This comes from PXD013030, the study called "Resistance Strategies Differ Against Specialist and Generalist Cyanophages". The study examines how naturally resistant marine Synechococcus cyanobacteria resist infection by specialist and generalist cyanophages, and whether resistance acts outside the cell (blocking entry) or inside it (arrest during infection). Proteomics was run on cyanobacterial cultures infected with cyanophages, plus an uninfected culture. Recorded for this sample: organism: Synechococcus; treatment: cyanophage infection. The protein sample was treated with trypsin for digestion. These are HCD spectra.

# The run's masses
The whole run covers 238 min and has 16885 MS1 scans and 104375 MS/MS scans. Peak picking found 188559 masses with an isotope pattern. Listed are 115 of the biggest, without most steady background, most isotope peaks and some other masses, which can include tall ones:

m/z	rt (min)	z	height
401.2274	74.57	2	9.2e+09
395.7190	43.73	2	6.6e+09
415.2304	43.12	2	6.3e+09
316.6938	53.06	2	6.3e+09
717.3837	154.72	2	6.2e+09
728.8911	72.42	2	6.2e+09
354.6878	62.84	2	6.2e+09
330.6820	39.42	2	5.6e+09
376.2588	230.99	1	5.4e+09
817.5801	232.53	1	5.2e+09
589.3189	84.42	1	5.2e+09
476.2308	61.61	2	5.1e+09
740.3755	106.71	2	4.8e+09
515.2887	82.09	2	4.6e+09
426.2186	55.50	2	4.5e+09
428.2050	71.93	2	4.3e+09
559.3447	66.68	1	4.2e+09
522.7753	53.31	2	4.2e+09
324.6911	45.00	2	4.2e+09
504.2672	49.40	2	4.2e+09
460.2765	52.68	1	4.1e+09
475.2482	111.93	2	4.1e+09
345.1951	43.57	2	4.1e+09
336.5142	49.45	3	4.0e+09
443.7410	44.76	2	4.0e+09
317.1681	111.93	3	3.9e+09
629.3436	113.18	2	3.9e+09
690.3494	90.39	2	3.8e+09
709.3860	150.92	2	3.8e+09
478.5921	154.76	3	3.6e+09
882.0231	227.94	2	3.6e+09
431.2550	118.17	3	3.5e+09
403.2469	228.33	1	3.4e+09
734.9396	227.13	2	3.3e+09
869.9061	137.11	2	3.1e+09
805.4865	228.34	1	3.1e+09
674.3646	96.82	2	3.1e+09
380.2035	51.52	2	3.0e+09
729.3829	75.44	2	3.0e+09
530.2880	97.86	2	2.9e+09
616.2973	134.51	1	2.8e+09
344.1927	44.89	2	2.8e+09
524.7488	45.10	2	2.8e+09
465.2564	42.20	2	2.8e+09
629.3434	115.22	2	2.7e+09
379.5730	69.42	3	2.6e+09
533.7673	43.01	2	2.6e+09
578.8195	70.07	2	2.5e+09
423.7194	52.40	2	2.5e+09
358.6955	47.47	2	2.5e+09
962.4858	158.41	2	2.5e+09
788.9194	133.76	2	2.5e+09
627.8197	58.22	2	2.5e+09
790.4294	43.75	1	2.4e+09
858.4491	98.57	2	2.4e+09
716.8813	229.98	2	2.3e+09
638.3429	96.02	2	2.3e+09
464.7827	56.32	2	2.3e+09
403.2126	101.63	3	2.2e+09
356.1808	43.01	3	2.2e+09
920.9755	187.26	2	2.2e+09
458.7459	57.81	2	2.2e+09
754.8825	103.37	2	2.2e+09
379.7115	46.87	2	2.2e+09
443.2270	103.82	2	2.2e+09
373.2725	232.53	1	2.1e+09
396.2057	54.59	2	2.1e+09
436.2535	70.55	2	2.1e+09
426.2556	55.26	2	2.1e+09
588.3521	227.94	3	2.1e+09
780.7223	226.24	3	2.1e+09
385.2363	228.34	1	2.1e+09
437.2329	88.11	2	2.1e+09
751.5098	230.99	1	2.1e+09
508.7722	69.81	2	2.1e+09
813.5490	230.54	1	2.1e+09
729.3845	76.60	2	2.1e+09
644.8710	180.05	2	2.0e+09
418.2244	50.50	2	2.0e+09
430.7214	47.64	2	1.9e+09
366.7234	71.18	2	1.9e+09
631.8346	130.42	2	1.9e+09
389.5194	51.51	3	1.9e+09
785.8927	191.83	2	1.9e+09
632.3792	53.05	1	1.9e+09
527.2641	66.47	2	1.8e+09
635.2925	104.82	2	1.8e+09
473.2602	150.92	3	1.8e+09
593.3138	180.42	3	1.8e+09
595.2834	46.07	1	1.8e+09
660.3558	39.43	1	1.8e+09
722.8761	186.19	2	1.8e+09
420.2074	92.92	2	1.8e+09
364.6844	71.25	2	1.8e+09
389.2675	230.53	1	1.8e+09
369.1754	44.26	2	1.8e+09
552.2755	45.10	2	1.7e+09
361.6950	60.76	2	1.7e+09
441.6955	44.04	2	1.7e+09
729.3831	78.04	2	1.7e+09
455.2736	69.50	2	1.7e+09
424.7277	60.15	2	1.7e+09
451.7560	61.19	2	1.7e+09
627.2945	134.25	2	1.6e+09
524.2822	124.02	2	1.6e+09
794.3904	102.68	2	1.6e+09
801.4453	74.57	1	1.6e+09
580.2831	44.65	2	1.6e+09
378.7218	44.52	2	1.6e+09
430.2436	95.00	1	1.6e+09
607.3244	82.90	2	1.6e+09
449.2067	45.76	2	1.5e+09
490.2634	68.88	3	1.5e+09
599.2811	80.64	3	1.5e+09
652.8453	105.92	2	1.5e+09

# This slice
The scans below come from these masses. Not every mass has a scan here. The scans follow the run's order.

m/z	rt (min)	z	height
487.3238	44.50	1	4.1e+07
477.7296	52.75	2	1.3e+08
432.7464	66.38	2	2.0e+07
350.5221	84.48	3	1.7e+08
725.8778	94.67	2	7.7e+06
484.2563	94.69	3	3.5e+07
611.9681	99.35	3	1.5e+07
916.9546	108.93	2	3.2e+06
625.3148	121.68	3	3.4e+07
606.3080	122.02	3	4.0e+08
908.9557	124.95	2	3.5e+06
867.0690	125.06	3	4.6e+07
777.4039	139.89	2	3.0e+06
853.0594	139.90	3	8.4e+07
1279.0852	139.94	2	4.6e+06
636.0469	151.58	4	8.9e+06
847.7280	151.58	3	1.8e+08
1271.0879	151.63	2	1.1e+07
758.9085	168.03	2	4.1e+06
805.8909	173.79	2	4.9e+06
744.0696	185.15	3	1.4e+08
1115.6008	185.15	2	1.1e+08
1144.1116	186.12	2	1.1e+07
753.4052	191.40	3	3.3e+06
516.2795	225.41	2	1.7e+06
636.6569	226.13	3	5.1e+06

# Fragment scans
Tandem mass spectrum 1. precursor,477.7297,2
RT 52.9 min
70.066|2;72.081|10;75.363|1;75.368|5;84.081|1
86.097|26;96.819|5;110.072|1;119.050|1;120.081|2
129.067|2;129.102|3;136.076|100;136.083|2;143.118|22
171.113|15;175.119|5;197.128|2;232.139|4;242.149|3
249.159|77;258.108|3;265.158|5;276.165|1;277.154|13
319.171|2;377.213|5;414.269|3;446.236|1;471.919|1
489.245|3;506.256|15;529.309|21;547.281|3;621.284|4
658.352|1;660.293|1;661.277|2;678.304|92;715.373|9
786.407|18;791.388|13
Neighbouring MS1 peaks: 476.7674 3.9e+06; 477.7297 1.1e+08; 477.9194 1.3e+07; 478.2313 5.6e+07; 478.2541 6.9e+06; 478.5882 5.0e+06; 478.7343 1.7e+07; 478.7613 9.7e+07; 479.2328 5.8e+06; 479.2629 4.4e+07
Interpreted peaks: 175.119 y1, 276.165 y2, 377.213 y3, 506.256 y4, 621.284 y5, 678.304 y6, 791.388 y7, 277.154 b2, 660.293 y6-H2O, 661.277 b6-H2O, 249.159 a2, 143.118 int. LG-CO, 171.113 int. LG, 86.097 Imm-L/I, 136.076 Imm-Y
Top candidate: YLGDETTR
ID confidence: 0.99

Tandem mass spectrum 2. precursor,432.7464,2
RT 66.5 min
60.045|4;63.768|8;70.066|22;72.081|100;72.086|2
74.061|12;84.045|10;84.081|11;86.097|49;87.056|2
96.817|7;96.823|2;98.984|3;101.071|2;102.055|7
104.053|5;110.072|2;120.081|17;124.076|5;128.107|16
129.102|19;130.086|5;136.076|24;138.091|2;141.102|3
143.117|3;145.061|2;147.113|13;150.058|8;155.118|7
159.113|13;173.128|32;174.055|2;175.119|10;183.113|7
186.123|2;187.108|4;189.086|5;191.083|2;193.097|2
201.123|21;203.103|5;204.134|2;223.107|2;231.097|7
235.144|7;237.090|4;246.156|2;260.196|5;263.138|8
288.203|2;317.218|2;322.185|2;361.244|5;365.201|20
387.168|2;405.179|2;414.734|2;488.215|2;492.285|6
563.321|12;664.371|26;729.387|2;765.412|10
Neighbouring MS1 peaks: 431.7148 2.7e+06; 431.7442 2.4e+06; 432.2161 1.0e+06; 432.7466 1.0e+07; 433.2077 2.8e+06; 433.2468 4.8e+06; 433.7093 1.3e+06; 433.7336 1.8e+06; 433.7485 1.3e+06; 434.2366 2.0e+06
Interpreted peaks: 147.113 y1, 260.196 y2, 361.244 y3, 492.285 y4, 563.321 y5, 664.371 y6, 765.412 y7, 201.123 b2, 129.102 y1-H2O, 130.086 y1-NH3, 183.113 b2-H2O, 173.128 a2, 203.103 int. TT, 405.179 int. TTAM, 72.081 Imm-V, 74.061 Imm-T, 84.081 Imm-K-NH3, 86.097 Imm-L/I, 104.053 Imm-M
Top candidate: VTTAMTLK
ID confidence: 0.99

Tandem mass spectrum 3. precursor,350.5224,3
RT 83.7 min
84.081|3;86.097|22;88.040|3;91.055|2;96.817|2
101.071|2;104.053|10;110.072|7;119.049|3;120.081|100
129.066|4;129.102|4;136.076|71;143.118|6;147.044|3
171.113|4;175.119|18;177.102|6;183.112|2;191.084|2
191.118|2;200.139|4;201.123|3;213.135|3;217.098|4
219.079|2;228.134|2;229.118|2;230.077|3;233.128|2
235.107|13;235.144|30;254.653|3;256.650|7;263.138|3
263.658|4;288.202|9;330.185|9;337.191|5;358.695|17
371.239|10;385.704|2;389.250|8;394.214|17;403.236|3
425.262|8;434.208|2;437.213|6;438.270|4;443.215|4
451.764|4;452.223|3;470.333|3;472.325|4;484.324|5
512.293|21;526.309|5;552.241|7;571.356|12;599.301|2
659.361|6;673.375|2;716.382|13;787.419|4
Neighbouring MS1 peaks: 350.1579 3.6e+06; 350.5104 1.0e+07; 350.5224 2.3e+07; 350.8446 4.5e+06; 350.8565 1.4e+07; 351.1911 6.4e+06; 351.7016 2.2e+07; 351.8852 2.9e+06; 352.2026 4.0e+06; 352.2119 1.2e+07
Interpreted peaks: 175.119 y1, 288.202 y2, 425.262 y3, 213.135 y3(2+), 512.293 y4, 256.650 y4(2+), 659.361 y5, 330.185 y5(2+), 716.382 y6, 358.695 y6(2+), 787.419 y7, 394.214 y7(2+), 263.138 b2, 385.704 y7-NH3(2+), 235.144 a2, 101.071 int. AG-CO, 129.066 int. AG, 143.118 int. VA-CO, 171.113 int. VA, 217.098 int. FS-H2O, 228.134 int. VAG, 235.107 int. FS, 86.097 Imm-L/I, 110.072 Imm-H, 120.081 Imm-F, 136.076 Imm-Y
Top candidate: YVAGFSHLR
ID confidence: 0.99

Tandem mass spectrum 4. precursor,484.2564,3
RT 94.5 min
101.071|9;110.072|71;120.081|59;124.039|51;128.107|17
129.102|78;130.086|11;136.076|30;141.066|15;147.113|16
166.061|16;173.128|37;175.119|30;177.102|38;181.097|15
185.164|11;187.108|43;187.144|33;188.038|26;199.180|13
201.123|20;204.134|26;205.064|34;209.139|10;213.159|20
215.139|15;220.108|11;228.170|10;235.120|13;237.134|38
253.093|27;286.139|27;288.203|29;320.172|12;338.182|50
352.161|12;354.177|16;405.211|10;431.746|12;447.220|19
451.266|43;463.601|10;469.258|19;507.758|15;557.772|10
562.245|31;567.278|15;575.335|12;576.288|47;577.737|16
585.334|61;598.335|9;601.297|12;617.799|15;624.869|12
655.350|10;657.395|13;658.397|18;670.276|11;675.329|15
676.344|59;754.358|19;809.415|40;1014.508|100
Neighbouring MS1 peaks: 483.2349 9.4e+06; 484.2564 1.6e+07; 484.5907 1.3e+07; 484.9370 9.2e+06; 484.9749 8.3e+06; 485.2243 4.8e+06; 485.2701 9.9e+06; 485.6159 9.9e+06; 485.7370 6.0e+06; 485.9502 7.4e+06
Interpreted peaks: 147.113 y1, 204.134 y2, 447.220 y4, 562.245 y5, 675.329 y6, 1014.508 y9, 507.758 y9(2+), 576.288 y10(2+), 676.344 y12(2+), 201.123 b2, 129.102 y1-H2O, 130.086 y1-NH3, 187.108 y2-NH3, 567.278 y10-H2O(2+), 173.128 a2, 320.172 int. TVH-H2O, 338.182 int. TVH, 110.072 Imm-H
Top candidate: VTVHPELLDNEGK
ID confidence: 0.99

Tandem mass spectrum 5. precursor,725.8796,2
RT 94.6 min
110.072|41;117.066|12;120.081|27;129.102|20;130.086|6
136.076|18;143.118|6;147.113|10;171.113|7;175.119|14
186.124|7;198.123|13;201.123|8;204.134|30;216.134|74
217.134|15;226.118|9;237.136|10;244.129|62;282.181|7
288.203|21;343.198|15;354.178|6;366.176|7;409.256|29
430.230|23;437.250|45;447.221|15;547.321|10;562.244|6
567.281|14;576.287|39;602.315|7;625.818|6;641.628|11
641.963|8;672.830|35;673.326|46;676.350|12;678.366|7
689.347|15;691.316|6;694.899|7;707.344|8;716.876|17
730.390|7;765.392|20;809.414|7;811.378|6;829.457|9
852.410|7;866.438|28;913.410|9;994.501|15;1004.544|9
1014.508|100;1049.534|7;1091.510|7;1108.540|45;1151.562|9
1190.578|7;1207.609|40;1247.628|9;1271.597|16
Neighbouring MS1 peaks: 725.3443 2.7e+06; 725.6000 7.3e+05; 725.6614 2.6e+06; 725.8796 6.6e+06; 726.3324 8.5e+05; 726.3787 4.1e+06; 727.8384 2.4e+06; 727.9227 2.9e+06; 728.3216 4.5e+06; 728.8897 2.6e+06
The same neutral mass as scan 4, at another charge and at about the same time. Recurring here: that scan's b2, y1, y2, y4, y5, y9, y10(2+) and y12(2+).
Interpreted peaks: 147.113 y1, 204.134 y2, 447.221 y4, 562.244 y5, 1014.508 y9, 1151.562 y10, 576.287 y10(2+), 625.818 y11(2+), 676.350 y12(2+), 201.123 b2, 437.250 b4, 1004.544 b9, 1247.628 b11, 129.102 y1-H2O, 130.086 y1-NH3, 186.124 y2-H2O, 567.281 y10-H2O(2+), 282.181 b3-H2O, 409.256 a4, 716.876 precursor-H2O(2+), 110.072 Imm-H
Top candidate: VTVHPELLDNEGK
ID confidence: 0.99

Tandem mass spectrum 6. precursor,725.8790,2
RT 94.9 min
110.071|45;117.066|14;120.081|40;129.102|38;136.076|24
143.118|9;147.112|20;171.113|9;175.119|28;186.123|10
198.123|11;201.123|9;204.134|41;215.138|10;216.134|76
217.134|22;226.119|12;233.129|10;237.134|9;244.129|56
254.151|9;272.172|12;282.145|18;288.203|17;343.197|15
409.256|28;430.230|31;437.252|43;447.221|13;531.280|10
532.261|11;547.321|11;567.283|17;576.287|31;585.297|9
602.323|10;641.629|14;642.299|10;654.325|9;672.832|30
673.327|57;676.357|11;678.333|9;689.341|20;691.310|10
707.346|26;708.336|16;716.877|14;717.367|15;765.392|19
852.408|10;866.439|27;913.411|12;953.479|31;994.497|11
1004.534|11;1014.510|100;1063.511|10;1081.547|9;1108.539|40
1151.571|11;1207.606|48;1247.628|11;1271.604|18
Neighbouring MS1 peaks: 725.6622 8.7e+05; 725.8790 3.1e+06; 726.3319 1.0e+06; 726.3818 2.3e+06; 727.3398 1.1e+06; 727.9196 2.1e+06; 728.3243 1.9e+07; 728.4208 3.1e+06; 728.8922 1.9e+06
Same precursor as scan 5 and at about the same time. The peaks in common include scan 5's b11, y1, y2, y4, y9, y10, y10(2+) and y12(2+).
Interpreted peaks: 147.112 y1, 204.134 y2, 447.221 y4, 1014.510 y9, 1151.571 y10, 576.287 y10(2+), 676.357 y12(2+), 201.123 b2, 437.252 b4, 1004.534 b9, 1247.628 b11, 129.102 y1-H2O, 186.123 y2-H2O, 567.283 y10-H2O(2+), 409.256 a4, 716.877 precursor-H2O(2+), 717.367 precursor-NH3(2+), 110.071 Imm-H
Top candidate: VTVHPELLDNEGK
ID confidence: 0.99

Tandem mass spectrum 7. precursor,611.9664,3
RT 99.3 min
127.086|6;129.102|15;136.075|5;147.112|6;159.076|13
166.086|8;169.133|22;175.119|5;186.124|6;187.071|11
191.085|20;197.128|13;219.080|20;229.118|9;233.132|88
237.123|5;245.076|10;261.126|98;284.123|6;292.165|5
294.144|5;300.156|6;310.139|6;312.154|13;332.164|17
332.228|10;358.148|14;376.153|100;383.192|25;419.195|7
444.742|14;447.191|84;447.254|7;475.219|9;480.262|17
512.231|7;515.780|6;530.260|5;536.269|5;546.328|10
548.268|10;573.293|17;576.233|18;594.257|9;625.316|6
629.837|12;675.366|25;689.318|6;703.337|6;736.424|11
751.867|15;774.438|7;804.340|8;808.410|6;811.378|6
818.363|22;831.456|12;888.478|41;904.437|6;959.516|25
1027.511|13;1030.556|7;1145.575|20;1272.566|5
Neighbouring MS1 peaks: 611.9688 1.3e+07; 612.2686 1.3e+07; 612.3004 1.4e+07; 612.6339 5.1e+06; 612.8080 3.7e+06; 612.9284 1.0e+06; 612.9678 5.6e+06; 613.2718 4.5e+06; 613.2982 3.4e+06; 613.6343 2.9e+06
Interpreted peaks: 147.112 y1, 332.228 y3, 447.254 y4, 546.328 y5, 675.366 y6, 774.438 y7, 831.456 y8, 888.478 y9, 444.742 y9(2+), 959.516 y10, 480.262 y10(2+), 1030.556 y11, 515.780 y11(2+), 1145.575 y12, 573.293 y12(2+), 629.837 y13(2+), 751.867 y15(2+), 808.410 y16(2+), 219.080 b2, 332.164 b3, 447.191 b4, 576.233 b5, 689.318 b6, 804.340 b7, 129.102 y1-H2O, 383.192 b4-CH4SO, 512.231 b5-CH4SO, 625.316 b6-CH4SO, 811.378 b8-CH4SO, 191.085 a2, 419.195 a4, 159.076 int. N[Deamidated]A-CO, 186.124 int. GK, 187.071 int. N[Deamidated]A, 229.118 int. ID, 245.076 int. DE, 300.156 int. AID
Top candidate: M[Oxidation]AIDEIN[Deamidated]AAGGVEVDGKK
ID confidence: 0.99

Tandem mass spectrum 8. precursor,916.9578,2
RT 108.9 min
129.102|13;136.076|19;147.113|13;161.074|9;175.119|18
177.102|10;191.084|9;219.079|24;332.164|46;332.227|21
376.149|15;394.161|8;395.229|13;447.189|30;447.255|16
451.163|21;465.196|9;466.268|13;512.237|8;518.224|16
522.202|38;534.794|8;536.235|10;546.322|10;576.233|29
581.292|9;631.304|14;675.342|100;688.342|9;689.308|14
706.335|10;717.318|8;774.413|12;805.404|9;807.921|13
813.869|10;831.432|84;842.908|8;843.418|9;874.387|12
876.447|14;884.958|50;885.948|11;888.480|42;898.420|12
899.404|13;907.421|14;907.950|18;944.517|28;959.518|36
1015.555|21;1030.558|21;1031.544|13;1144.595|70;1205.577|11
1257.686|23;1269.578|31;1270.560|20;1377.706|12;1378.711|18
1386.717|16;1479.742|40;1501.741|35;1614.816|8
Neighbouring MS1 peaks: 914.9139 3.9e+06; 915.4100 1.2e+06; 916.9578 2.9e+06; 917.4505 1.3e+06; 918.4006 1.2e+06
Compared with scan 7, this peptide measures about 0.98 Da lighter. Recurring here: scan 7's b6, y1, y3, y4, y5, y9, y10 and y11. Shifted by that mass, divided by the ion's charge: that scan's y12 to 1144.595, y16(2+) to 807.921.
Interpreted peaks: 147.113 y1, 332.227 y3, 447.255 y4, 546.322 y5, 888.480 y9, 959.518 y10, 1030.558 y11, 1144.595 y12, 1257.686 y13, 1386.717 y14, 1501.741 y15, 1614.816 y16, 807.921 y16(2+), 219.079 b2, 332.164 b3, 447.189 b4, 576.233 b5, 689.308 b6, 874.387 b8, 129.102 y1-H2O, 512.237 b5-CH4SO, 1269.578 b13-H2O, 1270.560 b13-NH3, 191.084 a2, 884.958 precursor-CH4SO(2+), 907.950 precursor-H2O(2+)
Top candidate: M[Oxidation]AIDEINAAGGVEVDGKK
ID confidence: 0.99

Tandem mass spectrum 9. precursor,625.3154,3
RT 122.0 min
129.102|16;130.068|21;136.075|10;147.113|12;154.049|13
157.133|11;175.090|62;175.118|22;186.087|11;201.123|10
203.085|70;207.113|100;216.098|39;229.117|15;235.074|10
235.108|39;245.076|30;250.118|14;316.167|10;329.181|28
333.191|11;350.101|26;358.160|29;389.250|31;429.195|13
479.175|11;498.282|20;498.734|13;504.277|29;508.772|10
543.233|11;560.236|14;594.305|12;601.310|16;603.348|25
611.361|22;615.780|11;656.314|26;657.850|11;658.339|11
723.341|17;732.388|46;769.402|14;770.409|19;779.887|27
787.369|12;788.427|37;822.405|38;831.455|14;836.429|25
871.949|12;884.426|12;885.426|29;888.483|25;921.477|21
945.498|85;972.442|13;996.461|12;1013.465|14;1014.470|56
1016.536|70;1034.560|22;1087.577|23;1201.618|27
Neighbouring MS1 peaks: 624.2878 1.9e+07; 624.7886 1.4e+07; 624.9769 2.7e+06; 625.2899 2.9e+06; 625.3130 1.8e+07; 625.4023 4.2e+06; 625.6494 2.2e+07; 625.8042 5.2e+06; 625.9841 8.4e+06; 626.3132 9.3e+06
Interpreted peaks: 147.113 y1, 389.250 y3, 504.277 y4, 603.348 y5, 732.388 y6, 831.455 y7, 888.483 y8, 945.498 y9, 1016.536 y10, 508.772 y10(2+), 1087.577 y11, 1201.618 y12, 601.310 y12(2+), 657.850 y13(2+), 779.887 y15(2+), 836.429 y16(2+), 871.949 y17(2+), 203.085 b2, 316.167 b3, 560.236 b5, 787.369 b7, 129.102 y1-H2O, 175.090 a2, 186.087 int. NA, 201.123 int. ID-CO, 229.117 int. ID, 245.076 int. DE, 358.160 int. IDE, 429.195 int. AIDE
Top candidate: MAIDEINAAGGVEVDGK[Carbamidomethyl]K
ID confidence: 0.70

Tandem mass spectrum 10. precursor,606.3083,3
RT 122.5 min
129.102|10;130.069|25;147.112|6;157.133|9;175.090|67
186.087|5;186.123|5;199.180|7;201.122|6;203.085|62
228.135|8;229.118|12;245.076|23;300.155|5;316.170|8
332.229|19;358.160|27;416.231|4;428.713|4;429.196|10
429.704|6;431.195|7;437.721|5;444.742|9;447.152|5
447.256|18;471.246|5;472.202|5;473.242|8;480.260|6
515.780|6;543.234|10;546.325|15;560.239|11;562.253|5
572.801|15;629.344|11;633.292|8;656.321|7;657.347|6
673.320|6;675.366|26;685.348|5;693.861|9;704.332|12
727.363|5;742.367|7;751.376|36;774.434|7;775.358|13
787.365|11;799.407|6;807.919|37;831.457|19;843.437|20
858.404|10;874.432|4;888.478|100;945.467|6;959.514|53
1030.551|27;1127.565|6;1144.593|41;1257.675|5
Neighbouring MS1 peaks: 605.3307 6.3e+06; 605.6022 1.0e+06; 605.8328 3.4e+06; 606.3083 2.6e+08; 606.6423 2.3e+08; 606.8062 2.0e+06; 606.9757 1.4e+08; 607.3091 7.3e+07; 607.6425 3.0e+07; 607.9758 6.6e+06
Against scan 8, the neutral mass is about 16.00 Da lighter. Shared peaks include scan 8's y4, y5, y9, y10, y11, y12, y13 and y16(2+). Moved by the same mass: scan 8's b2 to 203.085, b3 to 316.170, b4 to 431.195, b5 to 560.239, b6 to 673.320.
Interpreted peaks: 147.112 y1, 332.229 y3, 447.256 y4, 546.325 y5, 675.366 y6, 774.434 y7, 831.457 y8, 416.231 y8(2+), 888.478 y9, 444.742 y9(2+), 959.514 y10, 480.260 y10(2+), 1030.551 y11, 515.780 y11(2+), 1144.593 y12, 572.801 y12(2+), 1257.675 y13, 629.344 y13(2+), 693.861 y14(2+), 751.376 y15(2+), 807.919 y16(2+), 843.437 y17(2+), 203.085 b2, 316.170 b3, 431.195 b4, 560.239 b5, 673.320 b6, 787.365 b7, 858.404 b8, 129.102 y1-H2O, 1127.565 y12-NH3, 685.348 y14-NH3(2+), 742.367 y15-H2O(2+), 799.407 y16-NH3(2+), 175.090 a2, 186.087 int. NA, 186.123 int. GK, 201.122 int. ID-CO, 228.135 int. IN, 229.118 int. ID, 245.076 int. DE, 300.155 int. AID, 358.160 int. IDE, 429.196 int. AIDE, 471.246 int. IDEI, 472.202 int. DEIN
Top candidate: MAIDEINAAGGVEVDGKK
ID confidence: 0.99

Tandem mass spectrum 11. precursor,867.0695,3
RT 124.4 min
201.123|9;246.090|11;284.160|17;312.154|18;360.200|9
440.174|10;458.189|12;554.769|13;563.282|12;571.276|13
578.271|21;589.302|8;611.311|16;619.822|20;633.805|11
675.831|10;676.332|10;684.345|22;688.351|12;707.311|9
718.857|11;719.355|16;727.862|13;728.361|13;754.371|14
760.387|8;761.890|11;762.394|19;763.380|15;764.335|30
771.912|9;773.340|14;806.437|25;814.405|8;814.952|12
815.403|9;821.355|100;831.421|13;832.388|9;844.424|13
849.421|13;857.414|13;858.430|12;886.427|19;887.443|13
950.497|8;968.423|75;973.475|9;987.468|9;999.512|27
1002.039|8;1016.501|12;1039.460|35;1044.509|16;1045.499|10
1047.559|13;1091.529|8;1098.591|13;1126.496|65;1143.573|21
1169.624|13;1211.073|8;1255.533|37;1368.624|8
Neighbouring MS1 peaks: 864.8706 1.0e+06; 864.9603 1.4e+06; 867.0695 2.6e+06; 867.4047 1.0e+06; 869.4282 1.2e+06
Interpreted peaks: 360.200 y3, 578.271 y5, 707.311 y6, 764.335 y7, 821.355 y8, 968.423 y9, 1039.460 y10, 1126.496 y11, 1255.533 y12, 1368.624 y13, 832.388 y16-H2O(2+)
Top candidate: [Acetyl]-M[Oxidation]DLSKPSTQANLESAFGGESMANR
ID confidence: 0.85

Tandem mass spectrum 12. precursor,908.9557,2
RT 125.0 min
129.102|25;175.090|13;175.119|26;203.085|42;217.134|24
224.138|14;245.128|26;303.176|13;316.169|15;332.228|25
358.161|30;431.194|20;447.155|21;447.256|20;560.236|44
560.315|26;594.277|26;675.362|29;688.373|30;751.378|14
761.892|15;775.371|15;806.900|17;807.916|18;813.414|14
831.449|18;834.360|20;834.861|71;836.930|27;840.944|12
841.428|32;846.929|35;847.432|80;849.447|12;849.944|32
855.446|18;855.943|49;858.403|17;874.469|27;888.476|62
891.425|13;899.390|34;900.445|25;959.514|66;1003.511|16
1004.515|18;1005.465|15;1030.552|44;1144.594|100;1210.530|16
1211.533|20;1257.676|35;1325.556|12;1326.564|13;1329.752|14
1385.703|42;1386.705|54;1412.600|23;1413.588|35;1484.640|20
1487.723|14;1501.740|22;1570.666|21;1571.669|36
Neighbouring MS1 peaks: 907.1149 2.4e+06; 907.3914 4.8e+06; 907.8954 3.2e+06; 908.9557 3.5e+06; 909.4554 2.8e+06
The same neutral mass as scan 10, in a different charge state, but 2 min later. Shared peaks include scan 10's y8, y9, y10, y11, y12, y13, y15(2+) and y16(2+).
Interpreted peaks: 332.228 y3, 447.256 y4, 675.362 y6, 831.449 y8, 888.476 y9, 959.514 y10, 1030.552 y11, 1144.594 y12, 1257.676 y13, 1386.705 y14, 1501.740 y15, 751.378 y15(2+), 807.916 y16(2+), 203.085 b2, 316.169 b3, 431.194 b4, 560.236 b5, 858.403 b8, 129.102 y1-H2O, 175.090 a2, 900.445 precursor-NH3(2+), 358.161 int. IDE
Top candidate: MAIDEINAAGGVEVDGKK
ID confidence: 0.99

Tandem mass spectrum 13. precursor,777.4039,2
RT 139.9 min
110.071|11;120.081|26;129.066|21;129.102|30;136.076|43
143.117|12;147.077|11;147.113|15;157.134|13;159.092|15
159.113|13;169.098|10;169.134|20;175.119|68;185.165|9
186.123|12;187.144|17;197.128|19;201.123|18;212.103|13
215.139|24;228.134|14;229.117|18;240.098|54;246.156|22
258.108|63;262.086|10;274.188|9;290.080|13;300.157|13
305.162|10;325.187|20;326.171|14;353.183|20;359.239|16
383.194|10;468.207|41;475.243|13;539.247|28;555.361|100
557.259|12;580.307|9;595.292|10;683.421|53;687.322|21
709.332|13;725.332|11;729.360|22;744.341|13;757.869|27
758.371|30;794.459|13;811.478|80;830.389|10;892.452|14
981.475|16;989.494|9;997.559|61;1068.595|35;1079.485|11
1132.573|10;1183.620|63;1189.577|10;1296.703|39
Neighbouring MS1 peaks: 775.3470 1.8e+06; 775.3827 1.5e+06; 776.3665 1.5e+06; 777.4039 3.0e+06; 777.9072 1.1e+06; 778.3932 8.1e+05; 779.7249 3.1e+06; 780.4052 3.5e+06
Interpreted peaks: 175.119 y1, 246.156 y2, 359.239 y3, 555.361 y5, 683.421 y6, 811.478 y7, 997.559 y8, 1068.595 y9, 1183.620 y10, 1296.703 y11, 258.108 b2, 557.259 b5, 794.459 y7-NH3, 240.098 b2-H2O, 353.183 b3-H2O, 468.207 b4-H2O, 539.247 b5-H2O, 725.332 b6-H2O, 1079.485 b9-NH3, 169.134 int. PV-CO, 197.128 int. PV, 201.123 int. ID-CO, 229.117 int. ID, 300.157 int. IDA, 325.187 int. QPV, 159.092 Imm-W
Top candidate: EQIDAWQQPVLAR
ID confidence: 0.99

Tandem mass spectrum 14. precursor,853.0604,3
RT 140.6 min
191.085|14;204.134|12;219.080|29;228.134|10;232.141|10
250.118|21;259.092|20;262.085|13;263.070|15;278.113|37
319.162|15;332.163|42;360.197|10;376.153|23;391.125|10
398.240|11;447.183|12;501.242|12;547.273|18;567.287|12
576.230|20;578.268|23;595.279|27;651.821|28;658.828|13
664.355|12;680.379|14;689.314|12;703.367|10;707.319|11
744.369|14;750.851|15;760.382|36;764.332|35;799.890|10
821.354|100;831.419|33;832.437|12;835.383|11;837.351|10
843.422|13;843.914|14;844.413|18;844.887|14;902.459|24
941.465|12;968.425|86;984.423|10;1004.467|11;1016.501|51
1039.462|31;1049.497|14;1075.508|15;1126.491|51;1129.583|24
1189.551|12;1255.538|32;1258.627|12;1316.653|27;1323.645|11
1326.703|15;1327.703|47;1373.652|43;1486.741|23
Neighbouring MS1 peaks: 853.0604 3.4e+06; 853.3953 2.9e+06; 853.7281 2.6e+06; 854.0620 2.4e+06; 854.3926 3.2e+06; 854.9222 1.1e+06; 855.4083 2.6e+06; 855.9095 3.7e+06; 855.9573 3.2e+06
Compared with scan 11, the neutral mass is about 42.03 Da lighter. Recurring here: scan 11's y5, y6, y7, y8, y9, y10, y11 and y12.
Interpreted peaks: 360.197 y3, 578.268 y5, 707.319 y6, 764.332 y7, 821.354 y8, 968.425 y9, 1039.462 y10, 1126.491 y11, 1255.538 y12, 263.070 b2, 376.153 b3, 1004.467 b9, 1075.508 b10, 1189.551 b11, 595.279 b11(2+), 651.821 b12(2+), 750.851 b14-H2O(2+)
Top candidate: M[Oxidation]DLSKPSTQANLESAFGGESMANR
ID confidence: 0.99
Apparently also in the isolation window: M[Oxidation]AIDEINAAGGVEVDGK, 2+, precursor 852.91. Ions: 204.134 y2, 219.080 b2, 319.162 y3, 332.163 b3, 547.273 y5, 576.230 b5, 689.314 b6, 760.382 y8, 831.419 y9, 902.459 y10, 1016.501 y11, 1129.583 y12, 1258.627 y13, 1373.652 y14, 1486.741 y15

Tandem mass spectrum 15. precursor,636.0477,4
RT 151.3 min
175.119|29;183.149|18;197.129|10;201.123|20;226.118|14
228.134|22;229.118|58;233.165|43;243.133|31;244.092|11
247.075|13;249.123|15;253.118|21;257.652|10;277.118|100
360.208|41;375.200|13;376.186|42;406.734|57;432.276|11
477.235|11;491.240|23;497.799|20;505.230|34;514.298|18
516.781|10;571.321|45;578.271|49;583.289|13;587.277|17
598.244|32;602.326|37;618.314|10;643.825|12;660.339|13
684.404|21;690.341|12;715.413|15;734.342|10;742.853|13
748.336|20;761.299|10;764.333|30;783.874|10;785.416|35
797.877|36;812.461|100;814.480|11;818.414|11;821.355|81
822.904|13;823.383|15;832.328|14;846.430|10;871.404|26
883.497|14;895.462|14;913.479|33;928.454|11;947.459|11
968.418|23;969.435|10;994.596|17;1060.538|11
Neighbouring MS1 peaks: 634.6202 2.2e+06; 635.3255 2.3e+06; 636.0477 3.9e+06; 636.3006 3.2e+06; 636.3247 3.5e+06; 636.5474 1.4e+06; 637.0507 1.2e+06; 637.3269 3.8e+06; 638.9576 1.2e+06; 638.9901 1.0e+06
Against scan 14, the neutral mass is about 16.00 Da lighter. The peaks in common include that scan's y5, y7, y8 and y9. Shifted by that mass, divided by the ion's charge: that scan's b2 to 247.075, b11(2+) to 587.277, b12(2+) to 643.825.
Interpreted peaks: 175.119 y1, 491.240 y4, 578.271 y5, 764.333 y7, 821.355 y8, 968.418 y9, 247.075 b2, 587.277 b11(2+), 643.825 b12(2+), 742.853 b14-H2O(2+)
Top candidate: MDLSKPSTQANLESAFGGESMANR
ID confidence: 0.90

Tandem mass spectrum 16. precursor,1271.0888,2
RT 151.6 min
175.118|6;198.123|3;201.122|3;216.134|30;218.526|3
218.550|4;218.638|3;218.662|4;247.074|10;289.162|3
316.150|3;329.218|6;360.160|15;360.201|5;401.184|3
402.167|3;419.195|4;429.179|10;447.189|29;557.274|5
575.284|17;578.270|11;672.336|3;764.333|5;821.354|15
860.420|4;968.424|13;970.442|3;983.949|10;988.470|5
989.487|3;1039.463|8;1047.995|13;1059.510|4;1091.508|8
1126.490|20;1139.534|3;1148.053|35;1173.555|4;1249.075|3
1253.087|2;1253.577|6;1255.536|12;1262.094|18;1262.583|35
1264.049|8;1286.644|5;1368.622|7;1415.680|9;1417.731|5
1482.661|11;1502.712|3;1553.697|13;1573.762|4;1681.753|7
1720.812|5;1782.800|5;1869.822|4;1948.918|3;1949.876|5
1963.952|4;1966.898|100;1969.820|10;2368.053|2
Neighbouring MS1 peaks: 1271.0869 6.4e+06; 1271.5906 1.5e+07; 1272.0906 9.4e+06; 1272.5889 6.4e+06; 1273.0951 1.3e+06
The same neutral mass as scan 15, in a different charge state and at about the same time. Shared peaks include that scan's b2, y1, y5, y7, y8 and y9.
Interpreted peaks: 175.118 y1, 289.162 y2, 360.201 y3, 578.270 y5, 764.333 y7, 821.354 y8, 968.424 y9, 1039.463 y10, 1126.490 y11, 1255.536 y12, 1368.622 y13, 1482.661 y14, 1553.697 y15, 1681.753 y16, 1782.800 y17, 1869.822 y18, 1966.898 y19, 983.949 y19(2+), 1047.995 y20(2+), 1148.053 y22(2+), 247.074 b2, 360.160 b3, 447.189 b4, 575.284 b5, 672.336 b6, 860.420 b8, 988.470 b9, 1059.510 b10, 1173.555 b11, 1286.644 b12, 1415.680 b13, 1502.712 b14, 1573.762 b15, 1720.812 b16, 1949.876 y19-NH3, 1139.534 y22-NH3(2+), 429.179 b4-H2O, 557.274 b5-H2O, 419.195 a4, 1262.094 precursor-H2O(2+), 1262.583 precursor-NH3(2+), 198.123 int. SK-H2O, 201.122 int. LS, 216.134 int. SK, 316.150 int. DLS, 329.218 int. LSK
Top candidate: MDLSKPSTQANLESAFGGESMANR
ID confidence: 0.99

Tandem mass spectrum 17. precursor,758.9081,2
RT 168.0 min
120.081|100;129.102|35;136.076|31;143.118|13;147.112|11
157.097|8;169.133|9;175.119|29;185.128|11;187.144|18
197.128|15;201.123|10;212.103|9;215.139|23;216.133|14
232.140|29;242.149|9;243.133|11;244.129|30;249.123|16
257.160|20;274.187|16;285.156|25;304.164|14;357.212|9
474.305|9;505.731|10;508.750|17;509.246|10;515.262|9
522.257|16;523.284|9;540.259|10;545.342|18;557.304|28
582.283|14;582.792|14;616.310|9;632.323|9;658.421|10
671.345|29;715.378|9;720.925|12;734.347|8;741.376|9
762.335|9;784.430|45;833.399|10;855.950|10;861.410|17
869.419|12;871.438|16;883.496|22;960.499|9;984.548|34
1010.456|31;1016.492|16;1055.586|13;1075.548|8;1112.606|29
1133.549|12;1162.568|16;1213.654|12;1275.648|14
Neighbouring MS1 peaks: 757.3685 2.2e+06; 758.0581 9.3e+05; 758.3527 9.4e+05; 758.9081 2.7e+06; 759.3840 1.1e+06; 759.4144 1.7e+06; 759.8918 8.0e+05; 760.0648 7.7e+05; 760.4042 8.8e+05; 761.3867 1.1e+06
Interpreted peaks: 175.119 y1, 232.140 y2, 557.304 y5, 671.345 y6, 784.430 y7, 883.496 y8, 984.548 y9, 1055.586 y10, 1112.606 y11, 1213.654 y12, 157.097 b2, 304.164 b3, 515.262 b6-H2O, 616.310 b7-H2O, 715.378 b8-H2O, 129.102 a2, 201.123 int. TV, 212.103 int. NP, 249.123 int. FT, 120.081 Imm-F
Top candidate: GVFTGATVLNPLN[Deamidated]GR
ID confidence: 0.95

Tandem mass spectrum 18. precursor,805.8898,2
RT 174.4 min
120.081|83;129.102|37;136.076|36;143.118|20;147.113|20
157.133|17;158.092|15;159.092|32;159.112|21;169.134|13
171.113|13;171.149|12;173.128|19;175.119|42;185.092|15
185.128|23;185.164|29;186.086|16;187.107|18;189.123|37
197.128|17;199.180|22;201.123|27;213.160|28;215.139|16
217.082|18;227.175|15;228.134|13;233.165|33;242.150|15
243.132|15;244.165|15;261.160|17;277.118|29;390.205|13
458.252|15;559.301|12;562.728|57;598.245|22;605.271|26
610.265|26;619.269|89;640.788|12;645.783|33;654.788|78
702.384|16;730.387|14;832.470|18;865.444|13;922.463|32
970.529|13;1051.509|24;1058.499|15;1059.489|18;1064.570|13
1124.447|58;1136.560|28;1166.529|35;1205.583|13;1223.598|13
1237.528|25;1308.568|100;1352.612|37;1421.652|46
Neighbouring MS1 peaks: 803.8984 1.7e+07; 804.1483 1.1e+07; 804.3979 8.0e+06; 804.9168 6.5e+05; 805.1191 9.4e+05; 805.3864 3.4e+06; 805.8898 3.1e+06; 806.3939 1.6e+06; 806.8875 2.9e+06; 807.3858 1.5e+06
Interpreted peaks: 189.123 y2, 217.082 b2, 1124.447 b10, 562.728 b10(2+), 1237.528 b11, 619.269 b11(2+), 1308.568 b12, 654.788 b12(2+), 1421.652 b13, 171.113 y2-H2O, 610.265 b11-H2O(2+), 645.783 b12-H2O(2+), 390.205 int. FEL, 120.081 Imm-F
Top candidate: SESSDRADFELALVA isolated at M+1
ID confidence: 0.75

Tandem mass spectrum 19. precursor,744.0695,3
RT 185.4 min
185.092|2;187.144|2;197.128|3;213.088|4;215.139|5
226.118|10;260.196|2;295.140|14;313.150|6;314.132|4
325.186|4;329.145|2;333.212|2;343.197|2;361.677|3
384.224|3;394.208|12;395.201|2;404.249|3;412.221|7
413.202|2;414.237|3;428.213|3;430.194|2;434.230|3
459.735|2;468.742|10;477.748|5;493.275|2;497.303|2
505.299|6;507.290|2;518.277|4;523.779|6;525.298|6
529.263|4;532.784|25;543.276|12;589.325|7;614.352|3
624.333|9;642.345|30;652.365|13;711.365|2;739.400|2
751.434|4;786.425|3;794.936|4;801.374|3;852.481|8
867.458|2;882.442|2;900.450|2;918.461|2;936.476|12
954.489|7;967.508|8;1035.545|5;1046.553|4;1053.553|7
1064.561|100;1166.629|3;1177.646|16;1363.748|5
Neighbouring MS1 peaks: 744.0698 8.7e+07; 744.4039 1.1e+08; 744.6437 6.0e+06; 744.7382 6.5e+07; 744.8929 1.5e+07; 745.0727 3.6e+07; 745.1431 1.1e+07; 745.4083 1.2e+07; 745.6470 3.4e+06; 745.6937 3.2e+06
Interpreted peaks: 333.212 y3, 404.249 y4, 505.299 y5, 652.365 y6, 751.434 y7, 852.481 y8, 967.508 y9, 1064.561 y10, 532.784 y10(2+), 1177.646 y11, 589.325 y11(2+), 1363.748 y13, 794.936 y15(2+), 215.139 b2, 343.197 b3, 414.237 b4, 543.276 b5, 642.345 b6, 739.400 b7, 867.458 b8, 954.489 b9, 1053.553 b10, 1046.553 y10-H2O, 523.779 y10-H2O(2+), 786.425 y15-NH3(2+), 197.128 b2-H2O, 325.186 b3-H2O, 624.333 b6-H2O, 936.476 b9-H2O, 1035.545 b10-H2O, 187.144 a2, 614.352 a6, 185.092 int. PD-CO, 213.088 int. PD, 226.118 int. PQ, 295.140 int. PQS-H2O, 313.150 int. PQS, 314.132 int. PDT, 329.145 int. QAE, 412.221 int. VPQS, 413.202 int. PDTV, 428.213 int. QAEV, 430.194 int. TQAE
Top candidate: LTQAEVPQSVLPDTVFTASVK
ID confidence: 0.99

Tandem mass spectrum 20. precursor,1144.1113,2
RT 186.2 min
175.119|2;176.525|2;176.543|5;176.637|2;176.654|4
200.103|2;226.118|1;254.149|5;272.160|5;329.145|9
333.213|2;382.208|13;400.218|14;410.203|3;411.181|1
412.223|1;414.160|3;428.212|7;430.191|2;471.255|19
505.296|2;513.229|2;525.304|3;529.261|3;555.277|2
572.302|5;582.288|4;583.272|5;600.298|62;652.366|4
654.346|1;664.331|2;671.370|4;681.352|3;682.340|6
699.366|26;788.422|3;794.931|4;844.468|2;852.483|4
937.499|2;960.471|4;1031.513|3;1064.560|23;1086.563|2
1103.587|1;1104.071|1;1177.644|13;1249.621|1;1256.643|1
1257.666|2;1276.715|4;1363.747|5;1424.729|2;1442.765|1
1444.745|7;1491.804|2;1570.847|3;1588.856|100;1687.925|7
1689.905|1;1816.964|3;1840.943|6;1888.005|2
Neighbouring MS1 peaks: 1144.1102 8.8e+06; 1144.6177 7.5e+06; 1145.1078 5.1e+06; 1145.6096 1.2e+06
Relative to scan 19, the neutral mass is about 57.02 Da heavier. Recurring here: scan 19's y3, y5, y6, y8, y10, y11, y13 and y15(2+). Shifted by that mass: that scan's b2 to 272.160, b3 to 400.218, b4 to 471.255, b5 to 600.298, b6 to 699.366.
Interpreted peaks: 333.213 y3, 505.296 y5, 652.366 y6, 852.483 y8, 1064.560 y10, 1177.644 y11, 1276.715 y12, 1363.747 y13, 1491.804 y14, 1588.856 y15, 794.931 y15(2+), 1687.925 y16, 844.468 y16(2+), 1816.964 y17, 1888.005 y18, 272.160 b2, 400.218 b3, 471.255 b4, 600.298 b5, 699.366 b6, 1570.847 y15-H2O, 254.149 b2-H2O, 382.208 b3-H2O, 582.288 b5-H2O, 583.272 b5-NH3, 681.352 b6-H2O, 682.340 b6-NH3, 572.302 a5, 671.370 a6, 200.103 int. QA, 226.118 int. PQ, 329.145 int. QAE, 428.212 int. QAEV, 430.191 int. TQAE, 525.304 int. PQSVL
Top candidate: [Carbamidomethyl]-LTQAEVPQSVLPDTVFTASVK
ID confidence: 0.65

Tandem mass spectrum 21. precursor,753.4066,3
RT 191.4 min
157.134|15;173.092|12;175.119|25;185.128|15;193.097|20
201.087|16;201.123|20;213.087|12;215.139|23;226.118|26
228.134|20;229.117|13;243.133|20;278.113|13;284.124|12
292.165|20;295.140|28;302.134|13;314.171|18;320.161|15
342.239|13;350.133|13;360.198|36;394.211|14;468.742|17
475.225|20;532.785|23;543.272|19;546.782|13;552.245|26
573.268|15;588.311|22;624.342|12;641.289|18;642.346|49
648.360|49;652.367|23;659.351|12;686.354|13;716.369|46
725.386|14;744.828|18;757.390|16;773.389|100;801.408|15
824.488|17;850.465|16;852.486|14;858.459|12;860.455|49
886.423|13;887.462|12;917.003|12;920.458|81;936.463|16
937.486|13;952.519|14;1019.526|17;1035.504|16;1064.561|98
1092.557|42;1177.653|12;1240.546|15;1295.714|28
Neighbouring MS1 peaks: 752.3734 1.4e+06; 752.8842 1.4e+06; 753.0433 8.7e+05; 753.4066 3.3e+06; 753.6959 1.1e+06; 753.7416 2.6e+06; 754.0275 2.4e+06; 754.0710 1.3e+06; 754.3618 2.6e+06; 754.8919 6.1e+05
Interpreted peaks: 652.367 y6, 852.486 y8, 1064.561 y10, 532.785 y10(2+), 1177.653 y11, 858.459 y16(2+), 215.139 b2, 543.272 b5, 642.346 b6
Top candidate: LTQAEVPQS[Formyl]VLPDTVFTASVK
ID confidence: 0.35

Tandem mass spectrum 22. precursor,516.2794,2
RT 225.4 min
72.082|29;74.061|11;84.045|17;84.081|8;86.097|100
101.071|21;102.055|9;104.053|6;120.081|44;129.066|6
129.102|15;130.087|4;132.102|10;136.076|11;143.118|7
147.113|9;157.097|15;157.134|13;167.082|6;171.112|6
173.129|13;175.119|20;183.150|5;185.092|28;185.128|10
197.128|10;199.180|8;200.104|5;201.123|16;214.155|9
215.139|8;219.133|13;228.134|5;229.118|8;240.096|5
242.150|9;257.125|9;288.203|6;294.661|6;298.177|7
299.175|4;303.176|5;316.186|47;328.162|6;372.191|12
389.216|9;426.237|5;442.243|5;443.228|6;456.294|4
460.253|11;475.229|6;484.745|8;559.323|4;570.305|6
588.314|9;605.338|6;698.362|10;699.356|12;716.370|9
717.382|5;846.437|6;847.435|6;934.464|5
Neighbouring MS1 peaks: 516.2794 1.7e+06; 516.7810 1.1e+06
Interpreted peaks: 132.102 y1, 219.133 y2, 316.186 y3, 242.150 b2, 389.216 b3, 460.253 b4, 588.314 b5, 716.370 b6, 201.123 y2-H2O, 298.177 y3-H2O, 426.237 y4-H2O, 372.191 b3-NH3, 442.243 b4-H2O, 443.228 b4-NH3, 570.305 b5-H2O, 698.362 b6-H2O, 699.356 b6-NH3, 101.071 a1, 214.155 a2, 157.097 int. PS-CO, 167.082 int. PS-H2O, 185.092 int. PS, 200.104 int. AQ, 257.125 int. QQ, 328.162 int. AQQ, 475.229 int. FAQQ, 84.045 Imm-Q-NH3, 86.097 Imm-L/I, 120.081 Imm-F
Top candidate: QLFAQQPSL
ID confidence: 0.99

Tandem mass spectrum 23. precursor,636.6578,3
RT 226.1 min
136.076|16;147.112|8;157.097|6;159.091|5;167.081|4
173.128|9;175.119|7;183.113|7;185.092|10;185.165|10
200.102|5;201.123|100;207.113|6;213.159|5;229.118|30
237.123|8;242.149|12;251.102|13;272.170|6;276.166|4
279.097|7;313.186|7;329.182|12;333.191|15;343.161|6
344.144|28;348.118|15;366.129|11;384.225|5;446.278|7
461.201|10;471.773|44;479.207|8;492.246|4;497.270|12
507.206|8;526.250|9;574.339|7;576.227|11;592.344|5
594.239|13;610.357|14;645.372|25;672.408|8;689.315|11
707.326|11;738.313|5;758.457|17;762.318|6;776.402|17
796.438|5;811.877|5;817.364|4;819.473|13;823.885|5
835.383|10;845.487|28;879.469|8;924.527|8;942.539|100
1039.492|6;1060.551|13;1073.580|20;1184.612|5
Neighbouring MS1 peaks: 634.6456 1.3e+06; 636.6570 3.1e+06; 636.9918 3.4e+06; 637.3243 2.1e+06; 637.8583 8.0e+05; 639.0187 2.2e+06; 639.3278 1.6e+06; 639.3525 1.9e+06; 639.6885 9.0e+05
Interpreted peaks: 147.112 y1, 333.191 y2, 446.278 y3, 574.339 y4, 645.372 y5, 758.457 y6, 845.487 y7, 942.539 y8, 471.773 y8(2+), 1073.580 y9, 229.118 b2, 344.144 b3, 507.206 b4, 594.239 b5, 707.326 b6, 835.383 b7, 924.527 y8-H2O, 1184.612 y10-NH3, 576.227 b5-H2O, 689.315 b6-H2O, 817.364 b7-H2O, 201.123 a2, 157.097 int. PS-CO, 167.081 int. PS-H2O, 185.092 int. PS, 200.102 int. AQ, 242.149 int. LQ, 251.102 int. YS, 279.097 int. DY, 313.186 int. IAQ, 329.182 int. SLQ, 348.118 int. DYS-H2O, 366.129 int. DYS, 492.246 int. YSLQ, 497.270 int. PSIAQ, 610.357 int. PSIAQI, 136.076 Imm-Y, 159.091 Imm-W
Top candidate: DLDYSLQMPSIAQIWK
ID confidence: 0.99

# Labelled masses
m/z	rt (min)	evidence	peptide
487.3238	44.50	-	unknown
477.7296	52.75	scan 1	YLGDETTR
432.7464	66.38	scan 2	VTTAMTLK
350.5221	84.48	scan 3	YVAGFSHLR
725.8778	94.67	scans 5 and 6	VTVHPELLDNEGK
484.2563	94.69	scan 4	VTVHPELLDNEGK
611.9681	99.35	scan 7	M[Oxidation]AIDEIN[Deamidated]AAGGVEVDGKK
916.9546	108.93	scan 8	M[Oxidation]AIDEINAAGGVEVDGKK
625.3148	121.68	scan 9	MAIDEINAAGGVEVDGK[Carbamidomethyl]K (uncertain)
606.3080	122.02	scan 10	MAIDEINAAGGVEVDGKK
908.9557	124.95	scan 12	MAIDEINAAGGVEVDGKK
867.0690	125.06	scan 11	[Acetyl]-M[Oxidation]DLSKPSTQANLESAFGGESMANR
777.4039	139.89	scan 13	EQIDAWQQPVLAR
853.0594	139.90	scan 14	M[Oxidation]DLSKPSTQANLESAFGGESMANR
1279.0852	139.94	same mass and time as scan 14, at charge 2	M[Oxidation]DLSKPSTQANLESAFGGESMANR
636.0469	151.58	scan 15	MDLSKPSTQANLESAFGGESMANR
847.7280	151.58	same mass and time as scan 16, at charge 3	MDLSKPSTQANLESAFGGESMANR
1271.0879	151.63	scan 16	MDLSKPSTQANLESAFGGESMANR
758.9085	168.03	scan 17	GVFTGATVLNPLN[Deamidated]GR
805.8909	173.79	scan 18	SESSDRADFELALVA isolated at M+1 (uncertain)
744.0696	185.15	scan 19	LTQAEVPQSVLPDTVFTASVK
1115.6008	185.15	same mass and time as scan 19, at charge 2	LTQAEVPQSVLPDTVFTASVK
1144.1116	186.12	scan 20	[Carbamidomethyl]-LTQAEVPQSVLPDTVFTASVK (uncertain)
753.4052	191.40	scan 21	LTQAEVPQS[Formyl]VLPDTVFTASVK (only a guess)
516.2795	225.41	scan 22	QLFAQQPSL
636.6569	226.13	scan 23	DLDYSLQMPSIAQIWK